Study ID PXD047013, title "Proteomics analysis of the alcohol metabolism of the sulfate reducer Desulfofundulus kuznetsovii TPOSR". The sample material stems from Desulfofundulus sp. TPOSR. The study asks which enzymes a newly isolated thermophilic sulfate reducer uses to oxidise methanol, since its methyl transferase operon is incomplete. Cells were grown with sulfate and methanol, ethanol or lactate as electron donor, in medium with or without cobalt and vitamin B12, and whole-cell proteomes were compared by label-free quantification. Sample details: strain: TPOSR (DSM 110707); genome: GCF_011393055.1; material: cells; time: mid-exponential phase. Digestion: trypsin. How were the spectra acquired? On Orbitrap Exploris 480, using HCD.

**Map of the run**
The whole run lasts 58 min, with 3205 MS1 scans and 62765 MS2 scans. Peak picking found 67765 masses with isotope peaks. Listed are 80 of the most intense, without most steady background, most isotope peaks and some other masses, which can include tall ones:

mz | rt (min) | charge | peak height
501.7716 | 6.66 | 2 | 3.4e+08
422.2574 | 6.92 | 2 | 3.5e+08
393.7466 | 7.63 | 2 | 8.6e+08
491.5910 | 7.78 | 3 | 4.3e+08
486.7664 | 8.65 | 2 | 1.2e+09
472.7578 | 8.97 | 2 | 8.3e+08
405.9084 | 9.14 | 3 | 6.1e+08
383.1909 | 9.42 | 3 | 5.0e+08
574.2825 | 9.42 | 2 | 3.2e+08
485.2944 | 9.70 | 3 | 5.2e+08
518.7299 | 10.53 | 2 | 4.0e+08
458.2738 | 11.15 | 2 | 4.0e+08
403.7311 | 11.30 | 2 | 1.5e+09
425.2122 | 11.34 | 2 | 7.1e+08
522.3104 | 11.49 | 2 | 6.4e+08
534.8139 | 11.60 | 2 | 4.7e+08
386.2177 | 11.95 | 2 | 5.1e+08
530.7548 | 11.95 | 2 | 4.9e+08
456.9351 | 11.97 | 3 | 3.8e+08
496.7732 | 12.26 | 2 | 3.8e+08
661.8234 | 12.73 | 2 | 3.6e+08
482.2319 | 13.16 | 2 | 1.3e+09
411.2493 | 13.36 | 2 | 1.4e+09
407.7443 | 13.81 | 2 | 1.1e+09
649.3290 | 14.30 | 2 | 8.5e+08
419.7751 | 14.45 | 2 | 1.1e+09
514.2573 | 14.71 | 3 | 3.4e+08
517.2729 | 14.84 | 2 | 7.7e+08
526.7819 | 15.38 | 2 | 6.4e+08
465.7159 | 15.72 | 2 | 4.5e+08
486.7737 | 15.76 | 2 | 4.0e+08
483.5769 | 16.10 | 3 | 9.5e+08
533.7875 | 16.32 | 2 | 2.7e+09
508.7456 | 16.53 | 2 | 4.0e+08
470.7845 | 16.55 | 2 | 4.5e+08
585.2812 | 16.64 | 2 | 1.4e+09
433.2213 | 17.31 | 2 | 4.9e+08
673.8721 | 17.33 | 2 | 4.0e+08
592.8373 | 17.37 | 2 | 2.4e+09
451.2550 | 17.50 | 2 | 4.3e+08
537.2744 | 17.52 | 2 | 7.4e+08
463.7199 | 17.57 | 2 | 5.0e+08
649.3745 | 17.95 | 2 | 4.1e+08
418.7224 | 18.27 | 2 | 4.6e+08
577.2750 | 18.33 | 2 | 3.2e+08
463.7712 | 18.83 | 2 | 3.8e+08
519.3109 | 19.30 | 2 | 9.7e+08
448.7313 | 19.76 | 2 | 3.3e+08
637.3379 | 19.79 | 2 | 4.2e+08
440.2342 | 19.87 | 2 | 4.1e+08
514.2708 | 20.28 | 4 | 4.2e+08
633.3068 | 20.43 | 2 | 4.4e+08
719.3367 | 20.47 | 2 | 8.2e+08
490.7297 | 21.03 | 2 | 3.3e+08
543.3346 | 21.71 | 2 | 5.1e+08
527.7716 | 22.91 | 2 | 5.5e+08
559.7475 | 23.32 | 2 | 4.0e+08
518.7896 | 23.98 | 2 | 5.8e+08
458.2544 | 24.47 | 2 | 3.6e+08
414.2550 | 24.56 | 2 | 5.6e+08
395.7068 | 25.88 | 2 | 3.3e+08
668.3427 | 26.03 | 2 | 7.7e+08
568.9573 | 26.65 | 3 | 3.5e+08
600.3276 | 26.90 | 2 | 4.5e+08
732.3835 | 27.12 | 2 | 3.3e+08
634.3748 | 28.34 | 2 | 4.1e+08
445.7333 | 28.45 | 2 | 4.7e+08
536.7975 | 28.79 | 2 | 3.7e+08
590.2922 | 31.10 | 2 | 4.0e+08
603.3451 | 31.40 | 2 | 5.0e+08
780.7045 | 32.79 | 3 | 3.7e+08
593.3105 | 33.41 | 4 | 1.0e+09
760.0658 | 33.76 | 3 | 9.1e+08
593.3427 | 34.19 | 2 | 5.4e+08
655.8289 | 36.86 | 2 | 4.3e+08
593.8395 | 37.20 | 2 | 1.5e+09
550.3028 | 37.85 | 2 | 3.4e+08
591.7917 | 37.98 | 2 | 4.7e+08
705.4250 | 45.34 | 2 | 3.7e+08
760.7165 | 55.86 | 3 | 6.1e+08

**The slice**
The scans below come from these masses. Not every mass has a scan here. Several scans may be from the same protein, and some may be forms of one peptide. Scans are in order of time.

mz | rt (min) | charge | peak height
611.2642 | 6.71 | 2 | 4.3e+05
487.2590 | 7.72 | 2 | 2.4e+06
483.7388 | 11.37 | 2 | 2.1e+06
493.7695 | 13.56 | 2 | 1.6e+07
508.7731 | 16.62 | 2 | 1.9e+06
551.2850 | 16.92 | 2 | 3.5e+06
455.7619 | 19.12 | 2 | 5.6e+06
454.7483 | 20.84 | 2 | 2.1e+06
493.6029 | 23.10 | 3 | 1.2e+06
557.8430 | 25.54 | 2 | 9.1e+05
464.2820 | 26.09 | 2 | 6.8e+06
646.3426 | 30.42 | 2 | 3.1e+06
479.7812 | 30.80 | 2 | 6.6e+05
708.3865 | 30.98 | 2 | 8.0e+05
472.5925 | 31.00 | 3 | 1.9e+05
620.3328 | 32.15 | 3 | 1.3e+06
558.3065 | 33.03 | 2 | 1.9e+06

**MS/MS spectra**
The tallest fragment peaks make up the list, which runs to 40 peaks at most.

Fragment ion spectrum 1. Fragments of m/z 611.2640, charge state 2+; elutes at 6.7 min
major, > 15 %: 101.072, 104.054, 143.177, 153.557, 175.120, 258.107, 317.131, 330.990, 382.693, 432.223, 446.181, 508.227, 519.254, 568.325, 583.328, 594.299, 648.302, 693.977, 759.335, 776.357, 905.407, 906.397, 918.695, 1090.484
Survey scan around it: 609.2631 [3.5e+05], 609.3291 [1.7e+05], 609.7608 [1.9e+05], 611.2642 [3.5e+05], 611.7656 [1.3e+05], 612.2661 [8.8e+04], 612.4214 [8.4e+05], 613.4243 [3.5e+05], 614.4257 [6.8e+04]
Assignments: 175.120 = y1 +R; 432.223 = y3 +EQ; 519.254 = y4 +S; 648.302 = y5 +E; 776.357 = y6 +Q; 905.407 = y7 +E; 1090.484 = y9 +GQ; 317.131 = b3 +MGQ; 446.181 = b4 +E; 759.335 = y6-NH3; 508.227 = y8-H2O++; 101.072 = Imm-Q; 104.054 = Imm-M
Assignment: MGQEQESEQR (confident)
Protein: Ornithine carbamoyltransferase (SAMN02745219_02488, A0A1M6J1M7, Desulfofundulus thermosubterraneus)

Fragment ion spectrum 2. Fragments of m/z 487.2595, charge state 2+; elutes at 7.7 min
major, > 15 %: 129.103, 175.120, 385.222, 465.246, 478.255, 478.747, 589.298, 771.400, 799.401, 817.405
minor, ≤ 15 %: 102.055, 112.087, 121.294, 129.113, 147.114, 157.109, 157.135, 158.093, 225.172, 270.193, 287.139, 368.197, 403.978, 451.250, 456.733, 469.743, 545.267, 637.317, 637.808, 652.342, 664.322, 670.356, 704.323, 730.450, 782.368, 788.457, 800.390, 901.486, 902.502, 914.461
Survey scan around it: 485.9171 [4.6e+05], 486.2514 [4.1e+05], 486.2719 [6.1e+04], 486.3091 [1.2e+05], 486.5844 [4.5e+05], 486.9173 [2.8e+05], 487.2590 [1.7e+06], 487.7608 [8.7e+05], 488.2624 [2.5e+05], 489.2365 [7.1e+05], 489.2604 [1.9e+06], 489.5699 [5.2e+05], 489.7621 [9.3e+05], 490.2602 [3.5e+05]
Assignments: 175.120 = y1 +R; 589.298 = y5; 704.323 = y6 +D; 817.405 = y7 +L; 270.193 = b2 +RL; 385.222 = b3 +D; 670.356 = b6 +TPS; 799.401 = b7 +E; 157.109 = y1-H2O; 158.093 = y1-NH3; 287.139 = y2-NH3; 800.390 = y7-NH3; 368.197 = b3-NH3; 652.342 = b6-H2O; 782.368 = b7-NH3; 129.113 = a1; 771.400 = a7; 478.255 = p-H2O++; 478.747 = p-NH3++; 102.055 = Imm-E; 112.087 = Imm-R-NH3
Assignment: RLDTPSER (confident)
Protein: Nicotinate phosphoribosyltransferase (SAMN02745219_02873, A0A1M6KG07, Desulfofundulus thermosubterraneus)

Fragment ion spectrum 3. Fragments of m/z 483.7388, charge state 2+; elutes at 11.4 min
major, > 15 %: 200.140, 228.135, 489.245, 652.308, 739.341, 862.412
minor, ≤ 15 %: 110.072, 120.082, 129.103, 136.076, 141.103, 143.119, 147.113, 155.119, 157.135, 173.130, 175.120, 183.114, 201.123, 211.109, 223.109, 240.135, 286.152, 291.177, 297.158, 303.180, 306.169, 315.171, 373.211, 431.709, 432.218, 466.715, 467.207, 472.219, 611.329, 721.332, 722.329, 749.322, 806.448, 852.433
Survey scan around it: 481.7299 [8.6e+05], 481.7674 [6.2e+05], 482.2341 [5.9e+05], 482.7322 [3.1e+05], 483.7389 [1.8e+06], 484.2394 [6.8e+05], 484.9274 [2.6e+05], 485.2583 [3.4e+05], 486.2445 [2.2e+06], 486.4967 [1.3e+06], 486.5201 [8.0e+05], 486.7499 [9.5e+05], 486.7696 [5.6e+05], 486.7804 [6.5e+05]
Assignments: 175.120 = y1 +R; 303.180 = y2 +Q; 432.218 = y3 +E; 489.245 = y4 +G; 652.308 = y5 +Y; 739.341 = y6 +S; 852.433 = y7 +L; 228.135 = b2 +NL; 315.171 = b3 +S; 286.152 = y2-NH3; 472.219 = y4-NH3; 721.332 = y6-H2O; 211.109 = b2-NH3; 297.158 = b3-H2O; 200.140 = a2; 173.130 = internal-LS-CO; 183.114 = internal-LS-H2O; 201.123 = internal-LS; 136.076 = Imm-Y
Assignment: NLSYGEQR (confident)
Protein: Branched-chain amino acid transport system ATP-binding protein (SAMN02745219_00109, A0A1M6AEB3, Desulfofundulus thermosubterraneus)

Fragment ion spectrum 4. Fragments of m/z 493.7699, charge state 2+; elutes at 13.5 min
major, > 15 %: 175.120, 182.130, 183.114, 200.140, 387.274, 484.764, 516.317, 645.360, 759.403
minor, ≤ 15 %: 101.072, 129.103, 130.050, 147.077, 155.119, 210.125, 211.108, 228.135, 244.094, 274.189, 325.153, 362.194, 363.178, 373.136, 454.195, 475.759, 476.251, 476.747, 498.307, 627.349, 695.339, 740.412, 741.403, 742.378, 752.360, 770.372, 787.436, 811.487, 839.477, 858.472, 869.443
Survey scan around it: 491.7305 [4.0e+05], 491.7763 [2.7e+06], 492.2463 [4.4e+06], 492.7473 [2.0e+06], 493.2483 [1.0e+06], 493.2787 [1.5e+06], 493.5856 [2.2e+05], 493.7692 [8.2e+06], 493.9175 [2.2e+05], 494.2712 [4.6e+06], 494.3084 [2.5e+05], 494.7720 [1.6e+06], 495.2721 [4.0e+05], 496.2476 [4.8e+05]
Assignments: 175.120 = y1 +R; 274.189 = y2 +V; 387.274 = y3 +L; 516.317 = y4 +E; 645.360 = y5 +E; 759.403 = y6 +N; 858.472 = y7 +V; 228.135 = b2 +QV; 498.307 = y4-H2O; 627.349 = y5-H2O; 742.378 = y6-NH3; 210.125 = b2-H2O; 211.108 = b2-NH3; 325.153 = b3-NH3; 454.195 = b4-NH3; 695.339 = b6-H2O; 101.072 = a1; 200.140 = a2; 484.764 = p-H2O++; 244.094 = internal-NE; 373.136 = internal-NEE
Assignment: QVNEELVR (confident)
Protein: a variant or close relative of Ornithine carbamoyltransferase (SAMN02745219_02488, A0A1M6J1M7, Desulfofundulus thermosubterraneus)

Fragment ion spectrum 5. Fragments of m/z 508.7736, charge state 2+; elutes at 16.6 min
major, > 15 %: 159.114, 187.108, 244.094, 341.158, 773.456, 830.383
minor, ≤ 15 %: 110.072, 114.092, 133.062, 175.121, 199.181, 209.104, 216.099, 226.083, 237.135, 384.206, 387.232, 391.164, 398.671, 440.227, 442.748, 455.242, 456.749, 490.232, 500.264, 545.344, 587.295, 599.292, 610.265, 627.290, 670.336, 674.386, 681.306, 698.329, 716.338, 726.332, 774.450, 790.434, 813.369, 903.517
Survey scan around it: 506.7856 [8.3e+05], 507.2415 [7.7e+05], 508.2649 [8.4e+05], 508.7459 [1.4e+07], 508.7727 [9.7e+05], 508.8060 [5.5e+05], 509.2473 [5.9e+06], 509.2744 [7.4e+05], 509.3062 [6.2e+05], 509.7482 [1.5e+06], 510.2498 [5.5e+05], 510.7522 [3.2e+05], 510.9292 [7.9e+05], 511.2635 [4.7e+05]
Assignments: 175.121 = y1 +R; 545.344 = y4 +EKL; 674.386 = y5 +E; 773.456 = y6 +V; 387.232 = y6++; 244.094 = b2 +NE; 442.748 = y7-H2O++; 226.083 = b2-H2O; 216.099 = a2; 500.264 = p-NH3++
Assignment: NEVEEKLR (confident)
Protein: Fur family transcriptional regulator, ferric uptake regulator (SAMN02745219_00622, A0A1M6CBN9, Desulfofundulus thermosubterraneus)

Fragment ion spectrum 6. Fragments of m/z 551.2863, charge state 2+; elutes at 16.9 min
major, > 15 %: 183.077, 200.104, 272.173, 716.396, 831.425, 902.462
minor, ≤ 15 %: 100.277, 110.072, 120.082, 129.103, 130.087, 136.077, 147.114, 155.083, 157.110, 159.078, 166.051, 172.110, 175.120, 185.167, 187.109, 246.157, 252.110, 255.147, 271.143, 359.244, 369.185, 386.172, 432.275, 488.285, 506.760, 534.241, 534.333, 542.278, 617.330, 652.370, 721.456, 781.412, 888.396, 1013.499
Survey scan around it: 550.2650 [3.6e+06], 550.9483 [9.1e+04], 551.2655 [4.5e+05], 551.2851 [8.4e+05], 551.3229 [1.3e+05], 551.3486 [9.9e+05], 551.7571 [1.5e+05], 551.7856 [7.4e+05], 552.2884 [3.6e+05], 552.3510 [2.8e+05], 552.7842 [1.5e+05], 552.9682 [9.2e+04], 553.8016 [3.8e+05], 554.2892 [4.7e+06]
Assignments: 175.120 = y1 +R; 246.157 = y2 +A; 359.244 = y3 +L; 488.285 = y4 +E; 617.330 = y5 +E; 716.396 = y6 +V; 831.425 = y7 +D; 902.462 = y8 +A; 200.104 = b2 +AQ; 271.143 = b3 +A; 386.172 = b4 +D; 157.110 = y1-H2O; 1013.499 = y9-NH3; 506.760 = y9-H2O++; 183.077 = b2-NH3; 172.110 = a2; 542.278 = p-H2O++
Assignment: AQADVEELAR (confident)
Protein: Ornithine carbamoyltransferase (SAMN02745219_02488, A0A1M6J1M7, Desulfofundulus thermosubterraneus)

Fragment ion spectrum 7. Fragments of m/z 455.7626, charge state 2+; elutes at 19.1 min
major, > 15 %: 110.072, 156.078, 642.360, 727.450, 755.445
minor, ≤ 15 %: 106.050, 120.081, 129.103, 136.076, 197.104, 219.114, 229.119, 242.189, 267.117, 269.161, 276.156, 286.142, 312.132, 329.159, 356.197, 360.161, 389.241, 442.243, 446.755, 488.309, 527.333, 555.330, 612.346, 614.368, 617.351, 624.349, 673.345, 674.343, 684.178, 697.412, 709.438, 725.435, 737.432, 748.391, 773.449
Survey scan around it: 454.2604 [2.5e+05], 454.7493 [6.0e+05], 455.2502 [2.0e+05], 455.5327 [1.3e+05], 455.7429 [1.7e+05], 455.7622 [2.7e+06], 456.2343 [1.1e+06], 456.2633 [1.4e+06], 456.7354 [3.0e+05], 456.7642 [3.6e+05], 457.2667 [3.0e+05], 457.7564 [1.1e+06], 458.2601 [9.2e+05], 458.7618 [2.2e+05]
Assignments: 156.078 = y1 +H; 269.161 = y2 +L; 356.197 = y3 +S; 329.159 = b3 +GRD; 442.243 = b4 +L; 555.330 = b5 +L; 642.360 = b6 +S; 755.445 = b7 +L; 197.104 = b2-NH3; 312.132 = b3-NH3; 624.349 = b6-H2O; 737.432 = b7-H2O; 527.333 = a5; 614.368 = a6; 727.450 = a7; 446.755 = p-H2O++; 229.119 = internal-DL; 110.072 = Imm-H
Assignment: GRDLLSLH (confident)
Protein: Ornithine carbamoyltransferase (SAMN02745219_02488, A0A1M6J1M7, Desulfofundulus thermosubterraneus)

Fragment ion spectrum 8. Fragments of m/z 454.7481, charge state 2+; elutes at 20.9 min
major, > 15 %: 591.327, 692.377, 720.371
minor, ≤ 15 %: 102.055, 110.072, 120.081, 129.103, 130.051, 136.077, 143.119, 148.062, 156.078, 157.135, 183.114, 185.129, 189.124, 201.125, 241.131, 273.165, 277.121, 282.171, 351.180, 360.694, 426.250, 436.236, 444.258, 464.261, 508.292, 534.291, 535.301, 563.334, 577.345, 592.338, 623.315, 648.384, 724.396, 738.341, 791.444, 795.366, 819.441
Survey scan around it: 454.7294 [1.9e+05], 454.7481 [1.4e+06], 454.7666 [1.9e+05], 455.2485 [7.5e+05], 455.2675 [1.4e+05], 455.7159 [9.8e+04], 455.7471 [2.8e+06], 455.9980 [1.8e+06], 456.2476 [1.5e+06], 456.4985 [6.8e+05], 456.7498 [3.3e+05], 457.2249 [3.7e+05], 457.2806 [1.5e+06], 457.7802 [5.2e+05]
Assignments: 189.124 = y2 +VA; 444.258 = b4; 591.327 = b5 +F; 720.371 = b6 +E; 819.441 = b7 +V; 241.131 = b2-NH3; 426.250 = b4-H2O; 563.334 = a5; 692.377 = a6; 791.444 = a7; 277.121 = internal-FE; 102.055 = Imm-E; 120.081 = Imm-F
Assignment: TRVSFEVA (fairly confident)
Protein: Ornithine carbamoyltransferase (SAMN02745219_02488, A0A1M6J1M7, Desulfofundulus thermosubterraneus)

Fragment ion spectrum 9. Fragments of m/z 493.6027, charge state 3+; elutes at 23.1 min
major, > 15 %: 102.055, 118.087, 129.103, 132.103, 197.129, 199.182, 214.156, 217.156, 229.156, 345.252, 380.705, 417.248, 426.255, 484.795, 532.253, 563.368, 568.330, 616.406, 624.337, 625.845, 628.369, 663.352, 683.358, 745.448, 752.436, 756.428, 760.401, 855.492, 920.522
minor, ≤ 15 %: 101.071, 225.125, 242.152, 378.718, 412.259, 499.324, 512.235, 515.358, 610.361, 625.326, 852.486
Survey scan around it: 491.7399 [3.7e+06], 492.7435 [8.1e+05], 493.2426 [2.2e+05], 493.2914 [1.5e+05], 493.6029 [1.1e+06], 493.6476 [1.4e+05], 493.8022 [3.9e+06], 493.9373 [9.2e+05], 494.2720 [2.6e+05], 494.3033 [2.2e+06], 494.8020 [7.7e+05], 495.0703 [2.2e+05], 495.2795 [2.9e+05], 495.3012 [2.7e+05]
Assignments: 563.368 = y4; 920.522 = y7 +DEL; 568.330 = y9++ +SK; 625.845 = y10++ +D; 683.358 = y11++ +D; 532.253 = b9++; 102.055 = Imm-E
Assignment: LDDSKDELFKLR (confident)
Protein: Large ribosomal subunit protein uL29 (rpmC, A0A1M6G8I7, Desulfofundulus thermosubterraneus)

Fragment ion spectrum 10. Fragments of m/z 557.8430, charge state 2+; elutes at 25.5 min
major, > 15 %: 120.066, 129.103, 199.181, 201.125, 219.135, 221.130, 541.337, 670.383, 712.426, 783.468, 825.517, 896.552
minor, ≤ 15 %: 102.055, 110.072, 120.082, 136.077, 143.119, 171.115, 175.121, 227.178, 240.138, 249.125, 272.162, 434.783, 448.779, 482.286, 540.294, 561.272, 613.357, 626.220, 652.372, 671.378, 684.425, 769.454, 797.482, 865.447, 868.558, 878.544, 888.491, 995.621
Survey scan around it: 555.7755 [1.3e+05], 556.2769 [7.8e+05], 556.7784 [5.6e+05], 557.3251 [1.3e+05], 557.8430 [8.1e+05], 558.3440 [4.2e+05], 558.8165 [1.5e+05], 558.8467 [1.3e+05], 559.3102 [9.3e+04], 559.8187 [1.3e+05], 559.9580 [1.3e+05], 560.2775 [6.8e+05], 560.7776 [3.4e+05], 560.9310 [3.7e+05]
Assignments: 120.066 = y1 +T; 219.135 = y2 +V; 227.178 = b2 +LI; 613.357 = b5 +EKE; 712.426 = b6 +V; 825.517 = b7 +L; 896.552 = b8 +A; 448.779 = b8++; 995.621 = b9 +V; 102.055 = y1-H2O; 201.125 = y2-H2O; 272.162 = y3-H2O; 878.544 = b8-H2O; 199.181 = a2; 868.558 = a8; 143.119 = internal-AV-CO; 171.115 = internal-AV
Assignment: LIEKEVLAVT (confident)
Protein: DNA replication protein DnaD (SAMN02745219_00959, A0A1M6DLF2, Desulfofundulus thermosubterraneus)

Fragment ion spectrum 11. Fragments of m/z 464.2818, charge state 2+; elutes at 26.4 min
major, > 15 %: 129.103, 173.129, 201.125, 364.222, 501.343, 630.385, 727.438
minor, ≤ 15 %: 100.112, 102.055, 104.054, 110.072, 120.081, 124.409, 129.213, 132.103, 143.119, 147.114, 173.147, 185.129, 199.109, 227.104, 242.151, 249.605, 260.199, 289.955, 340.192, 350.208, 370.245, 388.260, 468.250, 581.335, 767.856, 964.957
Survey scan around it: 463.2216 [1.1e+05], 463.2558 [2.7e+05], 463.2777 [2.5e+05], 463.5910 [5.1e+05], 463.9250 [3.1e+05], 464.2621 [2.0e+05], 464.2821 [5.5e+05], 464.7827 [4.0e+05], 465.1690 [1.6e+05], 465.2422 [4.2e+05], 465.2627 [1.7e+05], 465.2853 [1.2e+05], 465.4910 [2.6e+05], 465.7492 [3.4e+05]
Assignments: 147.114 = y1 +K; 260.199 = y2 +L; 388.260 = y3 +Q; 501.343 = y4 +L; 630.385 = y5 +E; 727.438 = y6 +P; 364.222 = y6++; 201.125 = b2 +SL; 129.103 = y1-H2O; 370.245 = y3-H2O; 173.129 = a2; 199.109 = internal-PE-CO; 227.104 = internal-PE; 242.151 = internal-LQ; 468.250 = internal-PELQ; 581.335 = internal-PELQL; 102.055 = Imm-E
Assignment: SLPELQLK (confident)
Protein: ABC transporter ATP-binding protein (SAMN02745219_03426, A0A1M6MGD6, Desulfofundulus thermosubterraneus)

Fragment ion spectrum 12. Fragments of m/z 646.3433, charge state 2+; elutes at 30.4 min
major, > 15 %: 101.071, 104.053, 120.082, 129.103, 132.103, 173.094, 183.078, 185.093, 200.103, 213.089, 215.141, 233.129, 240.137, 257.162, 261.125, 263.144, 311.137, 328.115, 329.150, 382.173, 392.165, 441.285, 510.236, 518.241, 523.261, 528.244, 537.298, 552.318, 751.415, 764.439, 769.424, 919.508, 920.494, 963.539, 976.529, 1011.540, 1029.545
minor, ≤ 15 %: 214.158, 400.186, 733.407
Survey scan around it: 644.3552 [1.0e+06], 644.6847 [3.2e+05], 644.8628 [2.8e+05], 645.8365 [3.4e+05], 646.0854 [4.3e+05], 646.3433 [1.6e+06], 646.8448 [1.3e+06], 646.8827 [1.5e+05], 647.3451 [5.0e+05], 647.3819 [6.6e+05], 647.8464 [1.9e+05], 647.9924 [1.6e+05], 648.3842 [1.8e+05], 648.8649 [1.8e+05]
Assignments: 132.103 = y1 +L; 263.144 = y2 +M; 523.261 = y4 +PY; 764.439 = y6 +KI; 963.539 = y8 +AQ; 329.150 = b3 +EAQ; 400.186 = b4 +A; 528.244 = b5 +Q; 769.424 = b7 +KI; 1029.545 = b9 +PY; 183.078 = b2-H2O; 311.137 = b3-H2O; 382.173 = b4-H2O; 510.236 = b5-H2O; 751.415 = b7-H2O; 1011.540 = b9-H2O; 173.094 = a2; 200.103 = internal-AQ; 233.129 = internal-PY-CO; 257.162 = internal-QK; 261.125 = internal-PY; 392.165 = internal-PYM; 441.285 = internal-AQKI; 101.071 = Imm-Q; 104.053 = Imm-M
Assignment: EAQAQKIPYML (confident)
Protein: Threonine--tRNA ligase (thrS, A0A1M6F7E6, Desulfofundulus thermosubterraneus)

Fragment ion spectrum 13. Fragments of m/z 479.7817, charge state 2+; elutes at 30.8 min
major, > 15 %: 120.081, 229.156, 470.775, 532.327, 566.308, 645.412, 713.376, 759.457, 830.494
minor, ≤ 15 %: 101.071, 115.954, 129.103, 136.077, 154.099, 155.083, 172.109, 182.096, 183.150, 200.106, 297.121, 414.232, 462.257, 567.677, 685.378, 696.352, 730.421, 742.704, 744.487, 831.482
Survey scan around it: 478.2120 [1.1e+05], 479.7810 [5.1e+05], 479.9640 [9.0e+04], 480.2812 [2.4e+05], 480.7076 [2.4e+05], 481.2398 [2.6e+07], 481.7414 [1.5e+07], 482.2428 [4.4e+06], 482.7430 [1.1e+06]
Assignments: 229.156 = y2 +PL; 532.327 = y4 +RF; 645.412 = y5 +L; 759.457 = y6 +N; 830.494 = y7 +A; 200.106 = b2 +QA; 414.232 = b7++; 182.096 = b2-H2O; 297.121 = b3-NH3; 566.308 = b5-NH3; 713.376 = b6-NH3; 101.071 = a1; 172.109 = a2; 470.775 = p-H2O++; 120.081 = Imm-F
Assignment: QANLRFPL (confident)
Protein: ABC transporter ATP-binding protein (SAMN02745219_03426, A0A1M6MGD6, Desulfofundulus thermosubterraneus)

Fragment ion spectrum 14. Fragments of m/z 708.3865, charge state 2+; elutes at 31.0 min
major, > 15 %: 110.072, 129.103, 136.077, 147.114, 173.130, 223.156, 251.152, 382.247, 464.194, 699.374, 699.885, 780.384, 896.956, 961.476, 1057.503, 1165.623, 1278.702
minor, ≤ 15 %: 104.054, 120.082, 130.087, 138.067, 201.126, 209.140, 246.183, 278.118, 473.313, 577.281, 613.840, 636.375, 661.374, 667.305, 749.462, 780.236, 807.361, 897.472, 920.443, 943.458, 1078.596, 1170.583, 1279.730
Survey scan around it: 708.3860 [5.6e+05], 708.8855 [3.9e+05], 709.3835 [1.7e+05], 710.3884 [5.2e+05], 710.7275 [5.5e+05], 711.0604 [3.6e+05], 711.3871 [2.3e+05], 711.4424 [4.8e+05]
Assignments: 147.114 = y1 +K; 246.183 = y2 +V; 473.313 = y4 +NL; 636.375 = y5 +Y; 749.462 = y6 +I; 1078.596 = y9 +AEE; 1165.623 = y10 +S; 1278.702 = y11 +L; 251.152 = b2 +HL; 667.305 = b6; 943.458 = b8 +IY; 1057.503 = b9 +N; 1170.583 = b10 +L; 129.103 = y1-H2O; 130.087 = y1-NH3; 577.281 = b10-NH3++; 223.156 = a2; 699.374 = p-H2O++; 173.130 = internal-LS-CO; 201.126 = internal-LS; 278.118 = internal-YN; 110.072 = Imm-H; 136.077 = Imm-Y
Assignment: HLSAEEIYNLVK (confident)
Protein: Fur family transcriptional regulator, ferric uptake regulator (SAMN02745219_00622, A0A1M6CBN9, Desulfofundulus thermosubterraneus)

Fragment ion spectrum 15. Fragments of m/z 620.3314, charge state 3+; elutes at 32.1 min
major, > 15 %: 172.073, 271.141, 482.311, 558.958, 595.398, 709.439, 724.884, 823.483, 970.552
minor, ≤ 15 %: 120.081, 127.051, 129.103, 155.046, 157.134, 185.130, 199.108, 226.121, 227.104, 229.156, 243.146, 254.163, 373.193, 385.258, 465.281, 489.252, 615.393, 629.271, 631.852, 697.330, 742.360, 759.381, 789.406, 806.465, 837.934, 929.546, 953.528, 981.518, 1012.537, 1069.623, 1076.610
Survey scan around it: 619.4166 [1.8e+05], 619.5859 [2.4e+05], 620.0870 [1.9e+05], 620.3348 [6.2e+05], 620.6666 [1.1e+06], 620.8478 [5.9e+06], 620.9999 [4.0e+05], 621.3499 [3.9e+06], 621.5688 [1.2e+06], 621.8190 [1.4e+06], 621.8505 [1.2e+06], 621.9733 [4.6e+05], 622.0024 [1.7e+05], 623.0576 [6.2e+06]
Assignments: 615.393 = y5; 929.546 = y8 +GEK; 465.281 = y8++; 1076.610 = y9 +F; 631.852 = y10++ +W; 724.884 = y12++ +GE; 789.406 = y13++ +E; 837.934 = y14++ +P; 558.958 = y14+++; 185.130 = b2 +AL; 157.134 = a2; 120.081 = Imm-F
Assignment: ALPEGEWFGEKEVVLR (fairly confident)
Protein: Nicotinate phosphoribosyltransferase (SAMN02745219_02873, A0A1M6KG07, Desulfofundulus thermosubterraneus)

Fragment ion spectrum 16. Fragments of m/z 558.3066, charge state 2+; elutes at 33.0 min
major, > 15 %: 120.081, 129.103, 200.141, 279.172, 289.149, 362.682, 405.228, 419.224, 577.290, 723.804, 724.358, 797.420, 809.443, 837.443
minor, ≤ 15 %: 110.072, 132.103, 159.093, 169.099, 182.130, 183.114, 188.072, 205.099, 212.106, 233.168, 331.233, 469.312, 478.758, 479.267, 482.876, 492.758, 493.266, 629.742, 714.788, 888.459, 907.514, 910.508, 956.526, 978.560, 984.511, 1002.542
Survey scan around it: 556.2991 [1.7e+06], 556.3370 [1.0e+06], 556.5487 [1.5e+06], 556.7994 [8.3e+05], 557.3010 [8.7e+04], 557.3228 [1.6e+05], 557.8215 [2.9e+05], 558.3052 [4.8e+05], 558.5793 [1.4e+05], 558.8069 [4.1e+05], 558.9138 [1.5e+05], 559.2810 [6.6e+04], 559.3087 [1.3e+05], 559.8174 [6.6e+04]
Assignments: 132.103 = y1 +L; 279.172 = y2 +F; 907.514 = y7; 978.560 = y8 +A; 577.290 = b5; 289.149 = b5++; 724.358 = b6 +F; 362.682 = b6++; 837.443 = b7 +I; 419.224 = b7++; 984.511 = b8 +F; 492.758 = b8++; 809.443 = a7; 110.072 = Imm-H; 120.081 = Imm-F
Assignment: HARPDFIFL (confident)
Protein: a variant or close relative of Ornithine carbamoyltransferase (SAMN02745219_02488, A0A1M6J1M7, Desulfofundulus thermosubterraneus)

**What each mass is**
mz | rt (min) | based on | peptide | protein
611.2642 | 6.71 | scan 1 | MGQEQESEQR | Ornithine carbamoyltransferase (A0A1M6J1M7)
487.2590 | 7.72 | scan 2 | RLDTPSER | Nicotinate phosphoribosyltransferase (A0A1M6KG07)
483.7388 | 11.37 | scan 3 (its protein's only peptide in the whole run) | NLSYGEQR | Branched-chain amino acid transport system ATP-binding protein (A0A1M6AEB3) (rests on one peptide)
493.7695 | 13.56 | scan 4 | QVNEELVR | a variant or close relative of Ornithine carbamoyltransferase (A0A1M6J1M7)
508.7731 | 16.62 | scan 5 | NEVEEKLR | Fur family transcriptional regulator, ferric uptake regulator (A0A1M6CBN9)
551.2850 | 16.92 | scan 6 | AQADVEELAR | Ornithine carbamoyltransferase (A0A1M6J1M7)
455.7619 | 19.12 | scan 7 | GRDLLSLH | Ornithine carbamoyltransferase (A0A1M6J1M7)
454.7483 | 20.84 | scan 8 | TRVSFEVA | Ornithine carbamoyltransferase (A0A1M6J1M7)
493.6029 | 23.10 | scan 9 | LDDSKDELFKLR | rpmC
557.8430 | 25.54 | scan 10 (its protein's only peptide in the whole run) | LIEKEVLAVT | DNA replication protein DnaD (A0A1M6DLF2) (rests on one peptide)
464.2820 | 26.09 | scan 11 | SLPELQLK | ABC transporter ATP-binding protein (A0A1M6MGD6)
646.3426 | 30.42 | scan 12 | EAQAQKIPYML | thrS
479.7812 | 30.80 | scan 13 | QANLRFPL | ABC transporter ATP-binding protein (A0A1M6MGD6)
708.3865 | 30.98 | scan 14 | HLSAEEIYNLVK | Fur family transcriptional regulator, ferric uptake regulator (A0A1M6CBN9)
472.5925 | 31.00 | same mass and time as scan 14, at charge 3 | HLSAEEIYNLVK | Fur family transcriptional regulator, ferric uptake regulator (A0A1M6CBN9)
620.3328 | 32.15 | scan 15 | ALPEGEWFGEKEVVLR | Nicotinate phosphoribosyltransferase (A0A1M6KG07)
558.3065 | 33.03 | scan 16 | HARPDFIFL | a variant or close relative of Ornithine carbamoyltransferase (A0A1M6J1M7)

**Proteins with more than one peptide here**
- Scans 1, 4, 6, 7, 8 and 16: 6 peptides of Ornithine carbamoyltransferase (SAMN02745219_02488, A0A1M6J1M7, Desulfofundulus thermosubterraneus) or of its close relatives.
- Scans 2 and 15: 2 peptides of Nicotinate phosphoribosyltransferase (SAMN02745219_02873, A0A1M6KG07, Desulfofundulus thermosubterraneus). These scans cover residues 90-105 and 248-255 of its 347 residues.
- Scans 5 and 14: 2 peptides of Fur family transcriptional regulator, ferric uptake regulator (SAMN02745219_00622, A0A1M6CBN9, Desulfofundulus thermosubterraneus). These scans cover residues 6-13 and 37-48 of its 149 residues.
- Scans 11 and 13: 2 peptides of ABC transporter ATP-binding protein (SAMN02745219_03426, A0A1M6MGD6, Desulfofundulus thermosubterraneus). These scans cover residues 233-240 and 247-254 of its 276 residues.